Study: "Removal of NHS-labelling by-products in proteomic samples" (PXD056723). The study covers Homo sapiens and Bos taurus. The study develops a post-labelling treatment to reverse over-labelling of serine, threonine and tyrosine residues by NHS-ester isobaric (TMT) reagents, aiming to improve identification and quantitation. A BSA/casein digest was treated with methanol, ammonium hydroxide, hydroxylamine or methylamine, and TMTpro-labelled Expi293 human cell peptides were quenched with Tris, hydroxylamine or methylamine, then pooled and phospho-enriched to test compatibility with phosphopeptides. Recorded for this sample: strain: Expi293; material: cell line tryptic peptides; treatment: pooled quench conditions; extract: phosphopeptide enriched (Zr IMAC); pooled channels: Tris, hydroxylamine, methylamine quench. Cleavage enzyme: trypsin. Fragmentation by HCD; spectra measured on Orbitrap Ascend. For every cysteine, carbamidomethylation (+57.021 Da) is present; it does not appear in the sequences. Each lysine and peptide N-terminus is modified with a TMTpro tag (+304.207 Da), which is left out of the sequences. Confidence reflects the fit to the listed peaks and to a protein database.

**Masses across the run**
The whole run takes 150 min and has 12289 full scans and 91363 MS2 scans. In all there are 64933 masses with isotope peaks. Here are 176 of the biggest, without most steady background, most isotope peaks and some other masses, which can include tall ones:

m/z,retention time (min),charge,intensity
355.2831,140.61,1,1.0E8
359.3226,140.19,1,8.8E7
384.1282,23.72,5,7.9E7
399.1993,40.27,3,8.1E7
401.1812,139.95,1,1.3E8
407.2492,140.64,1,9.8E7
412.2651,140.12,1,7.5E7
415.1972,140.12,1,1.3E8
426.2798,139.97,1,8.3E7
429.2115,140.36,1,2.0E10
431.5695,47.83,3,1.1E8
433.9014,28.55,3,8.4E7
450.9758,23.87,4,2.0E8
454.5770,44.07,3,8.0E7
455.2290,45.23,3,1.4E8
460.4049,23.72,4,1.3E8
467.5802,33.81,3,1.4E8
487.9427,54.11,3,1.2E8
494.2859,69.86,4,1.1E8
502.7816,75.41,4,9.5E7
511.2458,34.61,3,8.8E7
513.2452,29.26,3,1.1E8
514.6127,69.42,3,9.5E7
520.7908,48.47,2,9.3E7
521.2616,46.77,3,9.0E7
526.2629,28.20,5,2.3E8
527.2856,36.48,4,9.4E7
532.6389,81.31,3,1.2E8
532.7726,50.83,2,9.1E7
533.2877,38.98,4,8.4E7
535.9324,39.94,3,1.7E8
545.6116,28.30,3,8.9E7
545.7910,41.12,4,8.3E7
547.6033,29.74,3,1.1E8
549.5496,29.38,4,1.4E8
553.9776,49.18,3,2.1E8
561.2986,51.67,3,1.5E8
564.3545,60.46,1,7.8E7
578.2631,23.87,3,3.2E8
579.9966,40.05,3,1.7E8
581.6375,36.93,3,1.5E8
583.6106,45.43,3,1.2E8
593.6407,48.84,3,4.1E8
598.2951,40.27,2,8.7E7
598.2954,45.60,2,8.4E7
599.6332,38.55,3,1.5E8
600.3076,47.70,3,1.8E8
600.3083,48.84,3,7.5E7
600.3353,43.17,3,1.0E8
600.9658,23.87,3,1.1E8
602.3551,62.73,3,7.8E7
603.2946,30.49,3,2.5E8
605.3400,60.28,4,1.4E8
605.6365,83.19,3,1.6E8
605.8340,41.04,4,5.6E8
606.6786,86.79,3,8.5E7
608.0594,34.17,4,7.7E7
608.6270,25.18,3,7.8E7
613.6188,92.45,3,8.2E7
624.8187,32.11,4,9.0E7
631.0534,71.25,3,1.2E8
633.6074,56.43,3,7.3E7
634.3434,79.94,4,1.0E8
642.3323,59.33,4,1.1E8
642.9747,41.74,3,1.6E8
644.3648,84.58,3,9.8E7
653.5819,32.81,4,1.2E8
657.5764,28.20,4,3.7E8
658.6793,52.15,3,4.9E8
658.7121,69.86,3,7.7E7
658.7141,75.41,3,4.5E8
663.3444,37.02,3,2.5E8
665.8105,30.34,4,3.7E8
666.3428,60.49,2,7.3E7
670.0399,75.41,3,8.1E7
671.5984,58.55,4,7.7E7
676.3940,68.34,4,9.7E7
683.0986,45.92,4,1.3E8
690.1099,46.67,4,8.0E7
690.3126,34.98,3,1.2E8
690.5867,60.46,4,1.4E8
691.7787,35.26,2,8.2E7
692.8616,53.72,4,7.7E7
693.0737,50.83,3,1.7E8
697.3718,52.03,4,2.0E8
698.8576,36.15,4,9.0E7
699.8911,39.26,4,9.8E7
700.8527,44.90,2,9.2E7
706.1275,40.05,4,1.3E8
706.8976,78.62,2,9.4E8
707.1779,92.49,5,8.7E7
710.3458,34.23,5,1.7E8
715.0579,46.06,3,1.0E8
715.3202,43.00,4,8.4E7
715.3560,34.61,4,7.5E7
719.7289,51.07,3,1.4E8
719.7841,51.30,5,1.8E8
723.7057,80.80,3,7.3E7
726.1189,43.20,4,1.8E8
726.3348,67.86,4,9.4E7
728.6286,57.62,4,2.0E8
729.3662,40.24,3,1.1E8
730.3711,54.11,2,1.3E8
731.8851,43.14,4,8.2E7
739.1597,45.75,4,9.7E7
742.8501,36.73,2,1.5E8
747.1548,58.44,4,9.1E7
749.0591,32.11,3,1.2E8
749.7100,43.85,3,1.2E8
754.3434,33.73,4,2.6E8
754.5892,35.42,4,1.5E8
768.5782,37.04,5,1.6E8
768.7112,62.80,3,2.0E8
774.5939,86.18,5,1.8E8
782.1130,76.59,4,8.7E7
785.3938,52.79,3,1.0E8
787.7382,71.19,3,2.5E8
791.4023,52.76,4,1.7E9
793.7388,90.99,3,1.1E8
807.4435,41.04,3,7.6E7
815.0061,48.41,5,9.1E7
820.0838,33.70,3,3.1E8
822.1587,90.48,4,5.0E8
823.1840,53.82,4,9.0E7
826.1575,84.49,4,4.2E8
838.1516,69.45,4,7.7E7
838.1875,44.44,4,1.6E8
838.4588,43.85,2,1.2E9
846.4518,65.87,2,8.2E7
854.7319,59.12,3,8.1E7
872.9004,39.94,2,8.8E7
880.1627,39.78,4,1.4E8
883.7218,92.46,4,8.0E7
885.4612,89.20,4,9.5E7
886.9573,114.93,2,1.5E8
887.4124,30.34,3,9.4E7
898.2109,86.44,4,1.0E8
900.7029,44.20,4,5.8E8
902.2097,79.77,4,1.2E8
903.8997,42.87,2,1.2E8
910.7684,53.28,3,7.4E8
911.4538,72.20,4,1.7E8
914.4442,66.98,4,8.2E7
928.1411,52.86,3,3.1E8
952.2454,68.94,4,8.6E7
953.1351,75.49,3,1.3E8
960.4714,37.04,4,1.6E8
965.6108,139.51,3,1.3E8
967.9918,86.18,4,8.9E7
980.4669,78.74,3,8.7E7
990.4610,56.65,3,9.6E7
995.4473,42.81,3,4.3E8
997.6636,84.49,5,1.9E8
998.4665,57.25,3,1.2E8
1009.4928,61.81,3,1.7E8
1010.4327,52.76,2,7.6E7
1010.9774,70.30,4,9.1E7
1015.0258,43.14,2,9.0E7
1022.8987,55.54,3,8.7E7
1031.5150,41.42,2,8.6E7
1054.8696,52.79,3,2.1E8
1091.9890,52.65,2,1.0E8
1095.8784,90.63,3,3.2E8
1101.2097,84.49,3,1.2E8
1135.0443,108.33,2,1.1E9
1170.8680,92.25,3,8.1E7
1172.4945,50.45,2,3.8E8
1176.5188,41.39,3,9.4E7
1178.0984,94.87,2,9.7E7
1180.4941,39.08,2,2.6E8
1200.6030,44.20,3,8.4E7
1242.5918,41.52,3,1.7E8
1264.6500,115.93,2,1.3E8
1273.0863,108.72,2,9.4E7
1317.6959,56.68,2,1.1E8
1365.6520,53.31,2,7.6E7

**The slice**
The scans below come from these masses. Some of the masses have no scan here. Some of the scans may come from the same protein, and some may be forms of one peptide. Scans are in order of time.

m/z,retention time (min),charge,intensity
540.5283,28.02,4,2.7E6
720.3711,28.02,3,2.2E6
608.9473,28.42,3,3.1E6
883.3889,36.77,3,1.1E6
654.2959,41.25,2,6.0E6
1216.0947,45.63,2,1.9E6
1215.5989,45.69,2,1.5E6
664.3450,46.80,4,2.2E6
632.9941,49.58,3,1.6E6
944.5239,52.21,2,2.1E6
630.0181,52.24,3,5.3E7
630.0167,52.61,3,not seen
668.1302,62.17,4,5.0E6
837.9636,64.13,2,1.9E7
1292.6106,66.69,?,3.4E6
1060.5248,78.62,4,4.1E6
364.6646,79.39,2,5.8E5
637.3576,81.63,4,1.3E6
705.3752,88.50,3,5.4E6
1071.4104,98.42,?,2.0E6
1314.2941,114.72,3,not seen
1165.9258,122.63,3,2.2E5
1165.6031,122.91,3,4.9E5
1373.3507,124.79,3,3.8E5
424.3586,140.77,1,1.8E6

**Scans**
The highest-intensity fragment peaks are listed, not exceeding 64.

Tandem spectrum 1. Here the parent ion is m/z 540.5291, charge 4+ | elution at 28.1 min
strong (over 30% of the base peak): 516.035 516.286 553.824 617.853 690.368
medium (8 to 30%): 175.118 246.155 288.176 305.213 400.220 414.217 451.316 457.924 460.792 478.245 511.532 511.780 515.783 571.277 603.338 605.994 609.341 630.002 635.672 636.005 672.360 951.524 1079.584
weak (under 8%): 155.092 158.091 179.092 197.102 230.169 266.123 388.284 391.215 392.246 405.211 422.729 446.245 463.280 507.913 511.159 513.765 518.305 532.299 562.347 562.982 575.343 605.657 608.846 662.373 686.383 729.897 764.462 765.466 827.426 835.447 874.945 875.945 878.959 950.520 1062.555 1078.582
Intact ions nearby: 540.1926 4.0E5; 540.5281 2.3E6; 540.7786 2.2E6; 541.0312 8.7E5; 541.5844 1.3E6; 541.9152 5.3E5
Peptide call: SAS(ph)ASHQADIKEAR
Posterior probability: 95%
Lower-ranked matches: none
Annotation:
m/z 158.091: y1-NH3
m/z 175.118: y1
m/z 246.155: y2
m/z 266.123: internal-HQ
m/z 305.213: cleaved tag
m/z 392.246: b1
m/z 414.217: b6-H3PO4++
m/z 457.924: y9+++
m/z 460.792: y5++
m/z 463.280: b2
m/z 478.245: b7-H3PO4++
m/z 513.765: b8-H3PO4++
m/z 516.035: prec-H3PO4++++
m/z 516.286: prec-H3PO4++++ 13C
m/z 518.305: y6++
m/z 532.299: b3-H3PO4
m/z 553.824: y7++
m/z 562.347: internal-KE
m/z 571.277: b9-H3PO4++
m/z 603.338: b4-H3PO4
m/z 608.846: y8-H2O++
m/z 609.341: y8-NH3++
m/z 617.853: y8++
m/z 686.383: y9++
m/z 690.368: b5-H3PO4
m/z 729.897: y10++
m/z 827.426: b6-H3PO4
m/z 835.447: y13-H3PO4++

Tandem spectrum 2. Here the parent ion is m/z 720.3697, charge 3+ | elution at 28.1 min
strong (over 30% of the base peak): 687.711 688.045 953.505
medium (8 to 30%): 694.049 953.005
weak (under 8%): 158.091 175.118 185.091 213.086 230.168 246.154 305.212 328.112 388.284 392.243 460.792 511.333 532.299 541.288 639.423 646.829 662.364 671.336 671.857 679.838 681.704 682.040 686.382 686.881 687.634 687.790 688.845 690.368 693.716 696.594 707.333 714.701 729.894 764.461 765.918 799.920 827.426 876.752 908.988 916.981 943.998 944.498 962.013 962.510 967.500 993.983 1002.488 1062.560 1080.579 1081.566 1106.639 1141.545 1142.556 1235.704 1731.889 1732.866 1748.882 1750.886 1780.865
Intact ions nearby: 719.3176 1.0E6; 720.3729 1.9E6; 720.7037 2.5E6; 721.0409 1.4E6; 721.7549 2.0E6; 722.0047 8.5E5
The same neutral mass as scan 1, at another charge and at about the same time. The peaks in common include scan 1's b1, y1, y2, y5++, y9++ and y10++.
Peptide call: SAS(ph)ASHQADIKEAR
Posterior probability: 85%
Lower-ranked matches: SASAS(ph)HQADIKEAR 15%
Annotation (best match):
m/z 158.091: y1-NH3
m/z 175.118: y1
m/z 246.154: y2
m/z 305.212: cleaved tag
m/z 392.243: b1
m/z 460.792: y5++
m/z 532.299: b3-H3PO4
m/z 686.382: y9++
m/z 686.881: y9++ 13C
m/z 687.711: prec-H3PO4+++
m/z 688.045: prec-H3PO4+++ 13C
m/z 690.368: b5-H3PO4
m/z 714.701: prec-NH3+++
m/z 729.894: y10++
m/z 799.920: y12-H3PO4++
m/z 827.426: b6-H3PO4
m/z 943.998: b13-H3PO4++
m/z 1106.639: y7
m/z 1141.545: b9-H3PO4
m/z 1142.556: b9-H3PO4 13C

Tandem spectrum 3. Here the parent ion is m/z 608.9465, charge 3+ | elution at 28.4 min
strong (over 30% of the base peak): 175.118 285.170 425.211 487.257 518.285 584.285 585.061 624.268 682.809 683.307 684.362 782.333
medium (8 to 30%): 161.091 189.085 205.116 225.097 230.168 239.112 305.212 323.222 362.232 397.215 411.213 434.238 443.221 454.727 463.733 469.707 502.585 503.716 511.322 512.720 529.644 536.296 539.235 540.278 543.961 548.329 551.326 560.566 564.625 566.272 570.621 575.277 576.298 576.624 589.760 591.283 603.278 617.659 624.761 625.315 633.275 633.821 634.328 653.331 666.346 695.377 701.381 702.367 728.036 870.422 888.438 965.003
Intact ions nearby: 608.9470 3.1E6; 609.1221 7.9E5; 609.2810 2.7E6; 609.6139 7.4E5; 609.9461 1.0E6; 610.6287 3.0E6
Peptide call: GSSPS(ph)HSATSVHTSV
Posterior probability: 45%
Lower-ranked matches: GSS(ph)PSHSATSVHTSV 40%; GS(ph)SPSHSATSVHTSV 5%
Annotation (best match):
m/z 205.116: y2
m/z 305.212: cleaved tag
m/z 362.232: b1
m/z 425.211: y4-H2O
m/z 443.221: y4
m/z 463.733: b7-H3PO4++
m/z 503.716: b7-H2O++
m/z 512.720: b7++
m/z 518.285: b3-H2O
m/z 536.296: b3
m/z 539.235: b8-H2O++
m/z 589.760: b9-H2O++
m/z 603.278: prec-NH3+++
m/z 633.275: b10-H2O++
m/z 682.809: b11-H2O++
m/z 683.307: b11-H2O++ 13C
m/z 702.367: b5-H3PO4
m/z 782.333: b5-H2O
m/z 870.422: y9-H2O
m/z 888.438: y9

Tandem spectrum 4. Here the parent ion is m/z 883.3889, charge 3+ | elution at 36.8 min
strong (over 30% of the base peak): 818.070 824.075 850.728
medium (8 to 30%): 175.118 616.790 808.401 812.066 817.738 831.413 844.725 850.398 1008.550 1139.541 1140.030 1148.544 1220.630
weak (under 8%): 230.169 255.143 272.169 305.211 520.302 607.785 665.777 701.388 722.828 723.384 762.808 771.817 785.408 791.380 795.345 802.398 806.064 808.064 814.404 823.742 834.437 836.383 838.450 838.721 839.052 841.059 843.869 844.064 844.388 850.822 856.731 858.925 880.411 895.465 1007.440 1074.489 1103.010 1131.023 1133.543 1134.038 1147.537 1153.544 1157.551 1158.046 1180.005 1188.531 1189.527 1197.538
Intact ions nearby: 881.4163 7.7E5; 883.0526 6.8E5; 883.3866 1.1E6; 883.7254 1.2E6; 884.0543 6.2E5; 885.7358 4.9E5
Peptide call: TNSS(ph)DSERS(ph)PDLGHSTQIPR
Posterior probability: 45%
Lower-ranked matches: TNS(ph)SDSERS(ph)PDLGHSTQIPR 45%
Annotation (best match):
m/z 175.118: y1
m/z 255.143: y2-NH3
m/z 272.169: y2
m/z 305.211: cleaved tag
m/z 520.302: b2
m/z 665.777: b9-H3PO4++
m/z 701.388: y6
m/z 723.384: y13-H3PO4++
m/z 771.817: b11-H3PO4++
m/z 791.380: b5-H3PO4
m/z 831.413: y15-H3PO4++
m/z 838.450: y7
m/z 850.728: prec-H3PO4+++
m/z 880.411: y15++
m/z 895.465: y8
m/z 1008.550: y9
m/z 1188.531: b19-H3PO4++
m/z 1220.630: y11

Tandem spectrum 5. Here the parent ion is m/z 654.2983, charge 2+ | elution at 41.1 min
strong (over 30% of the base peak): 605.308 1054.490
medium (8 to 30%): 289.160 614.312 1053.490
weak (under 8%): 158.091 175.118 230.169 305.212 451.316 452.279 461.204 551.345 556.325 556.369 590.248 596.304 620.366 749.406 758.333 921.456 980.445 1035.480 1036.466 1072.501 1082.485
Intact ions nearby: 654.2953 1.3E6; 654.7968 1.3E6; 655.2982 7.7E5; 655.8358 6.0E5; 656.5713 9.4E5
Peptide call: FVS(ph)EGDGGR
Posterior probability: 99%
Lower-ranked matches: none
Annotation:
m/z 158.091: y1-NH3
m/z 175.118: y1
m/z 289.160: y3
m/z 305.212: cleaved tag
m/z 452.279: b1
m/z 461.204: y5
m/z 551.345: b2
m/z 590.248: y6
m/z 605.308: prec-H3PO4++
m/z 620.366: b3-H3PO4
m/z 749.406: b4-H3PO4
m/z 758.333: y8-H3PO4
m/z 921.456: b6-H3PO4

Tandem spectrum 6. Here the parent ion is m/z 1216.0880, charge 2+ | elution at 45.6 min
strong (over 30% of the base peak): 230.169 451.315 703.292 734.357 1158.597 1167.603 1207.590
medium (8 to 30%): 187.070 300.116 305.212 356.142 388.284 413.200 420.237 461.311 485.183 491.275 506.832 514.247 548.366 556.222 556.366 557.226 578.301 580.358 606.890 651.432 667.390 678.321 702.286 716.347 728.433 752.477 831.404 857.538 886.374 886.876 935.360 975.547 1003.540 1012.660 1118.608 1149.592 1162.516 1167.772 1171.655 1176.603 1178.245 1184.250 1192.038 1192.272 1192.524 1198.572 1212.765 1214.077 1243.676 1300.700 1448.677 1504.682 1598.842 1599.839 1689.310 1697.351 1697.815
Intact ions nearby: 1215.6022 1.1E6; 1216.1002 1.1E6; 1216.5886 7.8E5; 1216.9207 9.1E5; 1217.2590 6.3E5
Peptide call: DASSS(ph)PASTASSASSTSLK via the M+1 peak
Posterior probability: 80%
Lower-ranked matches: DASS(ph)SPASTASSASSTSLK via the M+1 peak 15%
Annotation (best match):
m/z 305.212: cleaved tag
m/z 420.237: b1
m/z 451.315: y1
m/z 491.275: b2
m/z 578.301: b3
m/z 651.432: y3
m/z 734.357: b5-H3PO4
m/z 752.477: y4
m/z 831.404: b6-H3PO4
m/z 1598.842: y14
m/z 1599.839: y14 13C

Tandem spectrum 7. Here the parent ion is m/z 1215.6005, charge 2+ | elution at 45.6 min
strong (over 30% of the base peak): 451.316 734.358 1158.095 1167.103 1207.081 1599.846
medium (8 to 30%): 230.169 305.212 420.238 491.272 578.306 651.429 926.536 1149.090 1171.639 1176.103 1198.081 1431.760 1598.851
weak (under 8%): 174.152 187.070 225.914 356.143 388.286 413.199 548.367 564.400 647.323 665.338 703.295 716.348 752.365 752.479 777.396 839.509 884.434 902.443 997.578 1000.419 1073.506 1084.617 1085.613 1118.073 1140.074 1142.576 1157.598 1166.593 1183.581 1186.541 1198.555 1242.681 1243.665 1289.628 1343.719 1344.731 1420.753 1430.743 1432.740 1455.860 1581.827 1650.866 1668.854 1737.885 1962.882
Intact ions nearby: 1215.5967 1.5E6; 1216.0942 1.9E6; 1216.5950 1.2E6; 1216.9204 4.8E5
Peptide call: DASSS(ph)PASTASSASSTSLK
Posterior probability: 90%
Lower-ranked matches: none
Annotation:
m/z 305.212: cleaved tag
m/z 420.238: b1
m/z 451.316: y1
m/z 491.272: b2
m/z 564.400: y2
m/z 578.306: b3
m/z 647.323: b4-H2O
m/z 651.429: y3
m/z 665.338: b4
m/z 734.358: b5-H3PO4
m/z 752.479: y4
m/z 839.509: y5
m/z 902.443: b7-H3PO4
m/z 926.536: y6
m/z 997.578: y7
m/z 1000.419: b7
m/z 1084.617: y8
m/z 1166.593: prec-H3PO4++
m/z 1171.639: y9
m/z 1207.081: prec-NH3++
m/z 1242.681: y10
m/z 1343.719: y11
m/z 1344.731: y11 13C
m/z 1430.743: y12
m/z 1581.827: y14-NH3
m/z 1598.851: y14

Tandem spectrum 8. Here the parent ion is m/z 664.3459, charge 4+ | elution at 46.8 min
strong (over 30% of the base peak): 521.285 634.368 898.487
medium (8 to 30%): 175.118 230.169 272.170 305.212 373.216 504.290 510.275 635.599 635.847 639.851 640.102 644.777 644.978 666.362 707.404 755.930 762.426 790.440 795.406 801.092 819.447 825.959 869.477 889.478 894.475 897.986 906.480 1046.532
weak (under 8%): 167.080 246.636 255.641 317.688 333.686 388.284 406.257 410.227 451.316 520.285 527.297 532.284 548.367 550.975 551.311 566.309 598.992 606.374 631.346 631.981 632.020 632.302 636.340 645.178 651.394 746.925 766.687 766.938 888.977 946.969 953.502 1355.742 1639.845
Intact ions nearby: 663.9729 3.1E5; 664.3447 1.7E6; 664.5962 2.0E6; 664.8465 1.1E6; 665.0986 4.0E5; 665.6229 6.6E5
Peptide call: TDLQGSAS(ph)PSKVEGVHTPR
Posterior probability: 99%
Lower-ranked matches: none
Annotation:
m/z 175.118: y1
m/z 246.636: y4-H2O++
m/z 255.641: y4++
m/z 272.170: y2
m/z 305.212: cleaved tag
m/z 333.686: y6++
m/z 373.216: y3
m/z 406.257: b1
m/z 504.290: y11+++
m/z 510.275: y4
m/z 521.285: b2
m/z 606.374: a3
m/z 634.368: b3
m/z 639.851: prec-H3PO4++++
m/z 640.102: prec-H3PO4++++ 13C
m/z 666.362: y6
m/z 707.404: y10++
m/z 746.925: y11-H2O++
m/z 755.930: y11++
m/z 762.426: b4
m/z 790.440: y12-H3PO4++
m/z 795.406: y7
m/z 819.447: b5
m/z 825.959: y13-H3PO4++
m/z 869.477: y14-H3PO4++
m/z 894.475: y8
m/z 897.986: y15-H3PO4++
m/z 898.487: y15-H3PO4++ 13C
m/z 906.480: b6
m/z 946.969: y15++
m/z 1046.532: b8-H3PO4

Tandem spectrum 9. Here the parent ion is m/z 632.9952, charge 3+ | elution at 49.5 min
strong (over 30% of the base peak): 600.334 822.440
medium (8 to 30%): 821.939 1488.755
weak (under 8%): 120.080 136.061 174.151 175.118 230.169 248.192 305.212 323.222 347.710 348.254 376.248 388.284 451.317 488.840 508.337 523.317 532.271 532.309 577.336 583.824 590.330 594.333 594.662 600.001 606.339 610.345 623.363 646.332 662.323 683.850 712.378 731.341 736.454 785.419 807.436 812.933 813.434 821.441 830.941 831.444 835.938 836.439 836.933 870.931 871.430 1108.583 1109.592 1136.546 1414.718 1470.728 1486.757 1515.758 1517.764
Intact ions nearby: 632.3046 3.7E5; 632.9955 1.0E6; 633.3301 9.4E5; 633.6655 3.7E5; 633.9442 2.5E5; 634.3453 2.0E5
Peptide call: AFSGS(ph)GNRLDGK
Posterior probability: 90%
Lower-ranked matches: AFS(ph)GSGNRLDGK 5%
Annotation (best match):
m/z 120.080: F immonium
m/z 305.212: cleaved tag
m/z 348.254: a1
m/z 376.248: b1
m/z 451.317: y1
m/z 508.337: y2
m/z 523.317: b2
m/z 532.309: y7++
m/z 600.334: prec-H3PO4+++
m/z 606.339: y3-NH3
m/z 610.345: b3
m/z 623.363: y3
m/z 646.332: b10-H3PO4++
m/z 712.378: y11-H3PO4++

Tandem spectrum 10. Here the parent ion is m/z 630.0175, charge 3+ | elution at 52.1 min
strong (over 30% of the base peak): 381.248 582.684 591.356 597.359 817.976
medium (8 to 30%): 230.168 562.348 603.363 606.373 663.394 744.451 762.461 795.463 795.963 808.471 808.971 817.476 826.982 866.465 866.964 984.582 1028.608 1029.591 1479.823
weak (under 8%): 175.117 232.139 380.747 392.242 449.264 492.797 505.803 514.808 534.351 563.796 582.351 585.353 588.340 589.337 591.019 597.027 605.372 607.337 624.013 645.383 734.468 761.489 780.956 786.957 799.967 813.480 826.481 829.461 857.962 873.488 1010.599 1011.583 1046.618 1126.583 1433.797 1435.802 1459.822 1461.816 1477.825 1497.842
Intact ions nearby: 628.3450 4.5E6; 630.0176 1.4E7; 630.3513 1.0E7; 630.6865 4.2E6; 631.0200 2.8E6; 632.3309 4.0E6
Peptide call: SGLTVPTS(ph)PKGR
Posterior probability: 90%
Lower-ranked matches: SGLTVPT(ph)SPKGR 10%
Annotation (best match):
m/z 175.117: y1
m/z 232.139: y2
m/z 381.248: y4++
m/z 392.242: b1
m/z 449.264: b2
m/z 514.808: y7-H3PO4++
m/z 534.351: a3
m/z 562.348: b3
m/z 563.796: y7++
m/z 597.359: prec-H3PO4+++
m/z 624.013: prec-H2O+++
m/z 645.383: b4-H2O
m/z 663.394: b4
m/z 734.468: a5
m/z 744.451: b5-H2O
m/z 761.489: y4
m/z 762.461: b5
m/z 1028.608: y7-H3PO4
m/z 1029.591: b8-H3PO4
m/z 1126.583: y7

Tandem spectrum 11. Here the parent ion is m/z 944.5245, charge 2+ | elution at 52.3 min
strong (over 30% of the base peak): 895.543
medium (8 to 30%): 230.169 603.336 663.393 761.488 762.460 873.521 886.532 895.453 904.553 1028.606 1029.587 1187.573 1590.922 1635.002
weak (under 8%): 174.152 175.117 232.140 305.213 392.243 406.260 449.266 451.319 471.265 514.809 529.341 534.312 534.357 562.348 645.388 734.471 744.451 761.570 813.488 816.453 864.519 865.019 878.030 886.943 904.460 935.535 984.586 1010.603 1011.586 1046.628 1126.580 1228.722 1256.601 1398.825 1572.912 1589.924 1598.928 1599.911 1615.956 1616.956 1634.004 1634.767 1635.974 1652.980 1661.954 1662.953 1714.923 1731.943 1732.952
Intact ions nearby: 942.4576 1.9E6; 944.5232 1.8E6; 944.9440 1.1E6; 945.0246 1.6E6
Same neutral mass as scan 10, at another charge and at about the same time. Shared peaks include that scan's b2, b3, b4, b5, y1, y2, y4 and y7.
Peptide call: SGLTVPTS(ph)PKGR
Posterior probability: 95%
Lower-ranked matches: none
Annotation:
m/z 175.117: y1
m/z 232.140: y2
m/z 305.213: cleaved tag
m/z 392.243: b1
m/z 449.266: b2
m/z 514.809: y7-H3PO4++
m/z 534.357: a3
m/z 562.348: b3
m/z 645.388: b4-H2O
m/z 663.393: b4
m/z 734.471: a5
m/z 744.451: b5-H2O
m/z 761.488: y4
m/z 762.460: b5
m/z 895.453: internal-PTS(ph)PK
m/z 895.543: prec-H3PO4++
m/z 1028.606: y7-H3PO4
m/z 1029.587: b8-H3PO4
m/z 1126.580: y7
m/z 1228.722: y9-H3PO4
m/z 1398.825: y11-H3PO4
m/z 1615.956: b11-H3PO4

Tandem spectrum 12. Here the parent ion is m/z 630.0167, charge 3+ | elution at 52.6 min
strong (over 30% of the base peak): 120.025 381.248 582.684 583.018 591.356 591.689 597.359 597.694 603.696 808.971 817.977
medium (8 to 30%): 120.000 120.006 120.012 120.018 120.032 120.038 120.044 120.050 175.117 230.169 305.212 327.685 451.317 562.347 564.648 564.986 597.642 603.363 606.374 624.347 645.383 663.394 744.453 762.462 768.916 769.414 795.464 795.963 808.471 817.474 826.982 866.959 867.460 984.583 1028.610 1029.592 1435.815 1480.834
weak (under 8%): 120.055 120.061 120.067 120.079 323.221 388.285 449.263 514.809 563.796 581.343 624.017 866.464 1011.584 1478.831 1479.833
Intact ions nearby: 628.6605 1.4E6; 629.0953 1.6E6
Same precursor as scan 10 and at about the same time. The peaks in common include that scan's b2, b3, b4, b5, y1, y4++ and y7++.
Peptide call: SGLTVPTS(ph)PKGR
Posterior probability: 85%
Lower-ranked matches: SGLTVPT(ph)SPKGR 15%
Annotation (best match):
m/z 175.117: y1
m/z 305.212: cleaved tag
m/z 381.248: y4++
m/z 449.263: b2
m/z 514.809: y7-H3PO4++
m/z 562.347: b3
m/z 563.796: y7++
m/z 597.359: prec-H3PO4+++
m/z 597.694: prec-H3PO4+++ 13C
m/z 624.017: prec-H2O+++
m/z 624.347: prec-NH3+++
m/z 645.383: b4-H2O
m/z 663.394: b4
m/z 744.453: b5-H2O
m/z 762.462: b5
m/z 1028.610: y7-H3PO4

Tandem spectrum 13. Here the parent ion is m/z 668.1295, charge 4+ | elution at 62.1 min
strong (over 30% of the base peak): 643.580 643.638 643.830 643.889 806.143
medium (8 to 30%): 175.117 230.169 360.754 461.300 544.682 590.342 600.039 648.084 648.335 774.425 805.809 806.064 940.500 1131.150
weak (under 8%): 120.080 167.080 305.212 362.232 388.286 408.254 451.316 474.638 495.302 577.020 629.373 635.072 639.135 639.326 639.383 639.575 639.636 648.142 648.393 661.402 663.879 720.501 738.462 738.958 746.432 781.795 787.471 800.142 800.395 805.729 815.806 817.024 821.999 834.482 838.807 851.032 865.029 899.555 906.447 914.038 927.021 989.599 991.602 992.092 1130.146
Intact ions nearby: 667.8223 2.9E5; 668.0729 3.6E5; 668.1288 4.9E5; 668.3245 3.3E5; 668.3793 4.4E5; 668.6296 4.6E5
Peptide call: GVEPSPS(ph)PIKPGDIKR
Posterior probability: 99%
Lower-ranked matches: none
Annotation:
m/z 175.117: y1
m/z 305.212: cleaved tag
m/z 360.754: y3++
m/z 362.232: b1
m/z 461.300: b2
m/z 474.638: y7+++
m/z 495.302: y6++
m/z 544.682: y9+++
m/z 590.342: b3
m/z 643.638: prec-H3PO4++++
m/z 643.889: prec-H3PO4++++ 13C
m/z 663.879: prec-NH3++++
m/z 720.501: y3
m/z 746.432: a5
m/z 774.425: b5
m/z 851.032: y10-H3PO4++
m/z 899.555: y11-H3PO4++
m/z 940.500: b7-H3PO4
m/z 989.599: y6
m/z 991.602: y13-H3PO4++

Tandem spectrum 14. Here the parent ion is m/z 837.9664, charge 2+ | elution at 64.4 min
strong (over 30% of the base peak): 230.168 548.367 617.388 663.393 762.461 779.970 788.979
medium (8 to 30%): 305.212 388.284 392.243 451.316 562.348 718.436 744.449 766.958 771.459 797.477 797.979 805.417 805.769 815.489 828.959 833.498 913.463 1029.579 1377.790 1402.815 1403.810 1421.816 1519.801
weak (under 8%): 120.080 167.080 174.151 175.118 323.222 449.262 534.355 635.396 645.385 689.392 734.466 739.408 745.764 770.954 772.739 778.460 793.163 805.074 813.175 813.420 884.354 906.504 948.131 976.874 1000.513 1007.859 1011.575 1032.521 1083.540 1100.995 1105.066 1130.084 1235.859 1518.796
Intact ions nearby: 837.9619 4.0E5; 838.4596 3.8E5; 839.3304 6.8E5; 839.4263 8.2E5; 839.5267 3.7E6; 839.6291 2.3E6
Against scan 12, this peptide measures about 213.11 Da lighter. Shared peaks include that scan's b2, b3, b4 and b5.
Peptide call: SGLTVPTS(ph)PK
Posterior probability: 80%
Lower-ranked matches: SGLTVPT(ph)SPK 15%
Annotation (best match):
m/z 305.212: cleaved tag
m/z 392.243: b1
m/z 449.262: b2
m/z 451.316: y1
m/z 534.355: a3
m/z 548.367: y2
m/z 562.348: b3
m/z 617.388: y3-H3PO4
m/z 635.396: a4
m/z 645.385: b4-H2O
m/z 663.393: b4
m/z 718.436: y4-H3PO4
m/z 734.466: a5
m/z 744.449: b5-H2O
m/z 762.461: b5
m/z 788.979: prec-H3PO4++
m/z 815.489: y5-H3PO4
m/z 828.959: prec-H2O++
m/z 913.463: y5
m/z 1029.579: b8-H3PO4

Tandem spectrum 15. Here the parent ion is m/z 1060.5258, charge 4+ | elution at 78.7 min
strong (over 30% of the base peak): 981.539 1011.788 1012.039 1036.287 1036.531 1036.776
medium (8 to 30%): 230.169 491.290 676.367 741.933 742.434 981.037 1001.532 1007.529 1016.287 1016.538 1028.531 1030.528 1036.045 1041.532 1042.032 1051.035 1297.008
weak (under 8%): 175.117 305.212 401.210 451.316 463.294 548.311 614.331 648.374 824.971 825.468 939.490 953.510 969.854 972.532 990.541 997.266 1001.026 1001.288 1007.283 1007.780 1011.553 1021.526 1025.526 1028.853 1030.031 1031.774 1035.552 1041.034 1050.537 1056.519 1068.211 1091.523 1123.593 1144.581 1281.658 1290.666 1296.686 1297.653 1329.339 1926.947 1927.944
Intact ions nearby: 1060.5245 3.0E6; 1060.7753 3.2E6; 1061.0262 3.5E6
Peptide call: no confident match

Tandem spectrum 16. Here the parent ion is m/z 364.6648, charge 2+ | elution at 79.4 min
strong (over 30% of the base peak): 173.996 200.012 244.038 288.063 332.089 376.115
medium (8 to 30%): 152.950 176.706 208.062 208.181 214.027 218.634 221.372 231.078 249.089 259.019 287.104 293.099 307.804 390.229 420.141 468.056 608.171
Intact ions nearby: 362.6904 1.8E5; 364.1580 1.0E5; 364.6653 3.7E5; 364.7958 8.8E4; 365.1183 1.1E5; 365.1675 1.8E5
Peptide call: not identified

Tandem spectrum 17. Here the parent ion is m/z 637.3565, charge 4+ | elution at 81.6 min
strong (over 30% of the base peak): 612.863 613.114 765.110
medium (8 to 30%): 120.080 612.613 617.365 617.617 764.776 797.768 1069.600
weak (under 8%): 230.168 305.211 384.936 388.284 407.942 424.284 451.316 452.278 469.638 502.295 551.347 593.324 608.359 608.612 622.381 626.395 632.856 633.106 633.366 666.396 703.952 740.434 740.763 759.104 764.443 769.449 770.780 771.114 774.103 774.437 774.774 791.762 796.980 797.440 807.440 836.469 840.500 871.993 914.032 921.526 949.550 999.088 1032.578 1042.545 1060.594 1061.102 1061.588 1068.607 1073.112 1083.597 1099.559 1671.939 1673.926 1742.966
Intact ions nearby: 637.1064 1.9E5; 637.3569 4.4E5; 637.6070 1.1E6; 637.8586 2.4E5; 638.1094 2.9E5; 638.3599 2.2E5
Peptide call: FVAFSGEGQS(ph)LRKK
Posterior probability: 99%
Lower-ranked matches: none
Annotation:
m/z 120.080: F immonium
m/z 305.211: cleaved tag
m/z 384.936: y4+++
m/z 424.284: a1
m/z 451.316: y1
m/z 452.278: b1
m/z 502.295: y7+++
m/z 551.347: b2
m/z 593.324: y10+++
m/z 612.863: prec-H3PO4++++
m/z 613.114: prec-H3PO4++++ 13C
m/z 622.381: b3
m/z 632.856: prec-H2O++++
m/z 633.106: prec-NH3++++
m/z 703.952: y7-H3PO4++
m/z 769.449: b4
m/z 796.980: y9-H3PO4++
m/z 840.500: y10-H3PO4++
m/z 914.032: y11-H3PO4++
m/z 949.550: y12-H3PO4++
m/z 999.088: y13-H3PO4++
m/z 1042.545: b7
m/z 1099.559: b8

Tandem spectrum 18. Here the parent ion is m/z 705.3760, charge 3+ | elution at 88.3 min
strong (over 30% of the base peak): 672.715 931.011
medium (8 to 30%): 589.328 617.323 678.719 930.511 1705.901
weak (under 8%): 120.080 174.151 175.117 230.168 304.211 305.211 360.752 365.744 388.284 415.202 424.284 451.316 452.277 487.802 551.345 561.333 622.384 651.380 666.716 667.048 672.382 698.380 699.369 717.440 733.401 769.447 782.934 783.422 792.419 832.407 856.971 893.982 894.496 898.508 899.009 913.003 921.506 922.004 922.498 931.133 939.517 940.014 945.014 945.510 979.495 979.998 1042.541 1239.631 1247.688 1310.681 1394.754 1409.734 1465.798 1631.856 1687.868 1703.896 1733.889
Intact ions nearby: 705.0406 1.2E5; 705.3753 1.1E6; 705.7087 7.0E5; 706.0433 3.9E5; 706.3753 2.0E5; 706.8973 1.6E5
Against scan 17, the neutral mass is about 432.29 Da lighter. Recurring here: scan 17's b1, b2, b3, b4, b7 and y1.
Peptide call: FVAFSGEGQS(ph)LRK
Posterior probability: 98%
Lower-ranked matches: none
Annotation:
m/z 120.080: F immonium
m/z 304.211: y2++
m/z 305.211: cleaved tag
m/z 360.752: y3++
m/z 424.284: a1
m/z 451.316: y1
m/z 452.277: b1
m/z 487.802: y6-H3PO4++
m/z 551.345: b2
m/z 622.384: b3
m/z 672.715: prec-H3PO4+++
m/z 699.369: prec-H2O+++
m/z 733.401: y11-H3PO4++
m/z 769.447: b4
m/z 782.934: y12-H3PO4++
m/z 783.422: b12-H3PO4++
m/z 832.407: b12++
m/z 1042.541: b7
m/z 1247.688: y9-H3PO4
m/z 1394.754: y10-H3PO4
m/z 1409.734: b11-H3PO4
m/z 1465.798: y11-H3PO4

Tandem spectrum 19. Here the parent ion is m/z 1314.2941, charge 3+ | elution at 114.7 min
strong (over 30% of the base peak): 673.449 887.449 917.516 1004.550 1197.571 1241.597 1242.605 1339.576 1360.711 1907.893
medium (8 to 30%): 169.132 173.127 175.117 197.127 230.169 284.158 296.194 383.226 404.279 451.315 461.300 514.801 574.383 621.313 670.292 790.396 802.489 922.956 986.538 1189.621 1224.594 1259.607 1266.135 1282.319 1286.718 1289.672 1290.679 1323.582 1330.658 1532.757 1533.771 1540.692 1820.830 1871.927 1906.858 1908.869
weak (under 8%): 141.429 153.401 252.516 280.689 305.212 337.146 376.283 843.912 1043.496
Peptide call: VGLVEDSPSTAGDGDDSPVVSLTVPSTS(ph)PPSSSGLSR
Posterior probability: 75%
Lower-ranked matches: VGLVEDSPSTAGDGDDSPVVSLTVPST(ph)SPPSSSGLSR 5%; VGLVEDSPSTAGDGDDSPVVSLTVPS(ph)TSPPSSSGLSR 5%
Annotation (best match):
m/z 169.132: internal-PV-CO
m/z 175.117: y1
m/z 197.127: internal-PV
m/z 284.158: internal-SPV
m/z 296.194: internal-PVV
m/z 305.212: cleaved tag
m/z 376.283: a1
m/z 383.226: internal-SPVV
m/z 404.279: b1
m/z 461.300: b2
m/z 574.383: b3
m/z 670.292: y13++
m/z 673.449: b4
m/z 790.396: y8
m/z 802.489: b5
m/z 887.449: y9
m/z 917.516: b6
m/z 986.538: b7-H2O
m/z 1004.550: b7
m/z 1241.597: y13-H3PO4
m/z 1242.605: y13-H3PO4 13C
m/z 1289.672: b10
m/z 1290.679: b10 13C
m/z 1339.576: y13
m/z 1360.711: b11
m/z 1532.757: b13
m/z 1533.771: b13 13C
m/z 1906.858: b17

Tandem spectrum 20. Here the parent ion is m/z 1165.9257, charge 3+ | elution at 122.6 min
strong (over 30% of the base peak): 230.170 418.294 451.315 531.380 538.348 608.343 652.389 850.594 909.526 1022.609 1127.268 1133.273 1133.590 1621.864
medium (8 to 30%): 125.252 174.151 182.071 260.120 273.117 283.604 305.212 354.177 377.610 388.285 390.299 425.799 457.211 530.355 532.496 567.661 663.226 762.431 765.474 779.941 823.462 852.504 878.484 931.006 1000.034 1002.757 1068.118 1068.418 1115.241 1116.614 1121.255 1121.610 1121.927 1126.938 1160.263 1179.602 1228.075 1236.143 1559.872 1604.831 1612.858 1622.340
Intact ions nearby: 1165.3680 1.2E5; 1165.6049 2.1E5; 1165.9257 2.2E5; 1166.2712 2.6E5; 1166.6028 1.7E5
Peptide call: LKPFFEGMSQSSS(ph)QTEIGSLNSK via the M+1 peak
Posterior probability: 30%
Lower-ranked matches: LKPFFEGMSQSS(ph)SQTEIGSLNSK via the M+1 peak 25%; LKPFFEGMSQSSSQT(ph)EIGSLNSK via the M+1 peak 25%; LKPFFEGMSQSS(ph)SQ(deam)TEIGSLNSK 5%
Annotation (best match):
m/z 305.212: cleaved tag
m/z 390.299: a1
m/z 418.294: b1
m/z 425.799: b2++
m/z 451.315: y1
m/z 538.348: y2
m/z 652.389: y3
m/z 765.474: y4
m/z 779.941: b8++
m/z 823.462: b9++
m/z 850.594: b2
m/z 852.504: y5
m/z 878.484: b10-H2O++
m/z 909.526: y6
m/z 931.006: b11++
m/z 1022.609: y7

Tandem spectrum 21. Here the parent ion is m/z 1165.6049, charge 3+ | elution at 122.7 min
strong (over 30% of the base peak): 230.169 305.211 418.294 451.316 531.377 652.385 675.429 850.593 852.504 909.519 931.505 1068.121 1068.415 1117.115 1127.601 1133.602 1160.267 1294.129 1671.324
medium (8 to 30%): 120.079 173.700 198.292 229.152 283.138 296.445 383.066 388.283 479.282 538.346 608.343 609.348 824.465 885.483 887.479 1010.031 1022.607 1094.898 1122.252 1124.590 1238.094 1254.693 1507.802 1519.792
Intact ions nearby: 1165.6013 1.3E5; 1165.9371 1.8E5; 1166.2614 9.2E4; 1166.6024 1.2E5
Peptide call: LKPFFEGMSQSSS(ph)QTEIGSLNSK
Posterior probability: 25%
Lower-ranked matches: LKPFFEGMSQSS(ph)SQTEIGSLNSK 20%; LKPFFEGMSQSSSQT(ph)EIGSLNSK 15%; LKPFFEGMSQS(ph)SSQTEIGSLNSK 15%
Annotation (best match):
m/z 120.079: F immonium
m/z 305.211: cleaved tag
m/z 418.294: b1
m/z 451.316: y1
m/z 538.346: y2
m/z 652.385: y3
m/z 850.593: b2
m/z 852.504: y5
m/z 887.479: b10++
m/z 909.519: y6
m/z 1022.607: y7

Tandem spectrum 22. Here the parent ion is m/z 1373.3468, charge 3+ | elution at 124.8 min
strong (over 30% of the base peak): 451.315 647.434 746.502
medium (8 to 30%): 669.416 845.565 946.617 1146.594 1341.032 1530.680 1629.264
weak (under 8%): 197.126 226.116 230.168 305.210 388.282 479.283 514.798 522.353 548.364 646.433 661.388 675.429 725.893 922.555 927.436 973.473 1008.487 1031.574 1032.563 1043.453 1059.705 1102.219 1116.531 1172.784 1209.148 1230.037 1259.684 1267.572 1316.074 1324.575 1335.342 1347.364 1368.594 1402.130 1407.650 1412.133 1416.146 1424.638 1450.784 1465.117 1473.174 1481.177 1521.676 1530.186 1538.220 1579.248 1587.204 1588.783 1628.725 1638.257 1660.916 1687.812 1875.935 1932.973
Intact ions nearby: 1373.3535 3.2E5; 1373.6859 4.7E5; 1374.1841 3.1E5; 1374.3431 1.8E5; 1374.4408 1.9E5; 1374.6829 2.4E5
Peptide call: RAEQIEDINNTGTES(ph)ASEEGDDSLLITVVPVK
Posterior probability: 60%
Lower-ranked matches: RAEQIEDINNTGTESAS(ph)EEGDDSLLITVVPVK 25%; RAEQIEDINNTGT(ph)ESASEEGDDSLLITVVPVK 10%; RAEQIEDINNT(ph)GTESASEEGDDSLLITVVPVK 5%
Annotation (best match):
m/z 197.126: internal-VP
m/z 305.210: cleaved tag
m/z 451.315: y1
m/z 647.434: y3
m/z 661.388: b3
m/z 746.502: y4
m/z 845.565: y5
m/z 946.617: y6
m/z 1008.487: b16-H3PO4++
m/z 1031.574: b6
m/z 1059.705: y7
m/z 1116.531: b18-H3PO4++
m/z 1146.594: b7
m/z 1172.784: y8
m/z 1230.037: b19++
m/z 1259.684: b8
m/z 1316.074: b21++
m/z 1324.575: b22-H3PO4++
m/z 1424.638: b24-H3PO4++
m/z 1465.117: b24-NH3++
m/z 1481.177: b25-H3PO4++
m/z 1521.676: b25-NH3++
m/z 1530.186: b25++
m/z 1530.680: b25++ 13C
m/z 1628.725: b27-NH3++
m/z 1875.935: b14

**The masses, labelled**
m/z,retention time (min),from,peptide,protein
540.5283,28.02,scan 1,SAS(ph)ASHQADIKEAR,LBR
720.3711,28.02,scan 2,SAS(ph)ASHQADIKEAR (site uncertain),LBR
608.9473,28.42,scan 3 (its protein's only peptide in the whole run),GSSPS(ph)HSATSVHTSV (site uncertain),MTMR1 (rests on one peptide)
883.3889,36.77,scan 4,TNSS(ph)DSERS(ph)PDLGHSTQIPR (site uncertain),PACS1
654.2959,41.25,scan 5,FVS(ph)EGDGGR,PDCD4
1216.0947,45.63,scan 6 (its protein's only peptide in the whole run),DASSS(ph)PASTASSASSTSLK via the M+1 peak (site uncertain),TLE1 (rests on one peptide)
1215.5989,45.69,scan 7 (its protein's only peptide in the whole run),DASSS(ph)PASTASSASSTSLK,TLE1 (rests on one peptide)
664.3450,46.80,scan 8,TDLQGSAS(ph)PSKVEGVHTPR,PACS1
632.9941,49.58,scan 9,AFSGS(ph)GNRLDGK (site uncertain),UFD1
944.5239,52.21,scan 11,SGLTVPTS(ph)PKGR,PDCD4
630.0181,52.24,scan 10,SGLTVPTS(ph)PKGR (site uncertain),PDCD4
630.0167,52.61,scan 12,SGLTVPTS(ph)PKGR (site uncertain),PDCD4
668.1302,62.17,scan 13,GVEPSPS(ph)PIKPGDIKR,UFD1
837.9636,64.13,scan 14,SGLTVPTS(ph)PK (site uncertain),PDCD4
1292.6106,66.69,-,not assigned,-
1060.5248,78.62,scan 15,not assigned,-
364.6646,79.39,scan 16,not assigned,-
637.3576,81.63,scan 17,FVAFSGEGQS(ph)LRKK,UFD1
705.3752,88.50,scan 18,FVAFSGEGQS(ph)LRK,UFD1
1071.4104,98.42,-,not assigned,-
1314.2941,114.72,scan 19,VGLVEDSPSTAGDGDDSPVVSLTVPSTS(ph)PPSSSGLSR (site uncertain),PACS1
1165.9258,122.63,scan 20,LKPFFEGMSQSSS(ph)QTEIGSLNSK via the M+1 peak (modification uncertain),PACS1
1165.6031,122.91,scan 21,LKPFFEGMSQSSS(ph)QTEIGSLNSK (only a guess),"PACS1, if the peptide is right"
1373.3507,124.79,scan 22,RAEQIEDINNTGTES(ph)ASEEGDDSLLITVVPVK (site uncertain),NEXN
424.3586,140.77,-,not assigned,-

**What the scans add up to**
- Scans 4, 8, 19 and 20: 4 peptides of Phosphofurin acidic cluster sorting protein 1 (PACS1, Q6VY07). These scans cover residues 399-421, 488-506, 526-545 and 754-790 of its 963 residues. Scan 21 may belong here too.
- Scans 5, 10, 11, 12 and 14: 3 peptides of Programmed cell death protein 4 (PDCD4, Q53EL6). These scans cover residues 87-98 and 455-463 of its 469 residues.
- Scans 9, 13, 17 and 18: 4 peptides of Ubiquitin recognition factor in ER-associated degradation protein 1 (UFD1, Q92890). These scans cover residues 227-238, 241-256 and 290-303 of its 307 residues.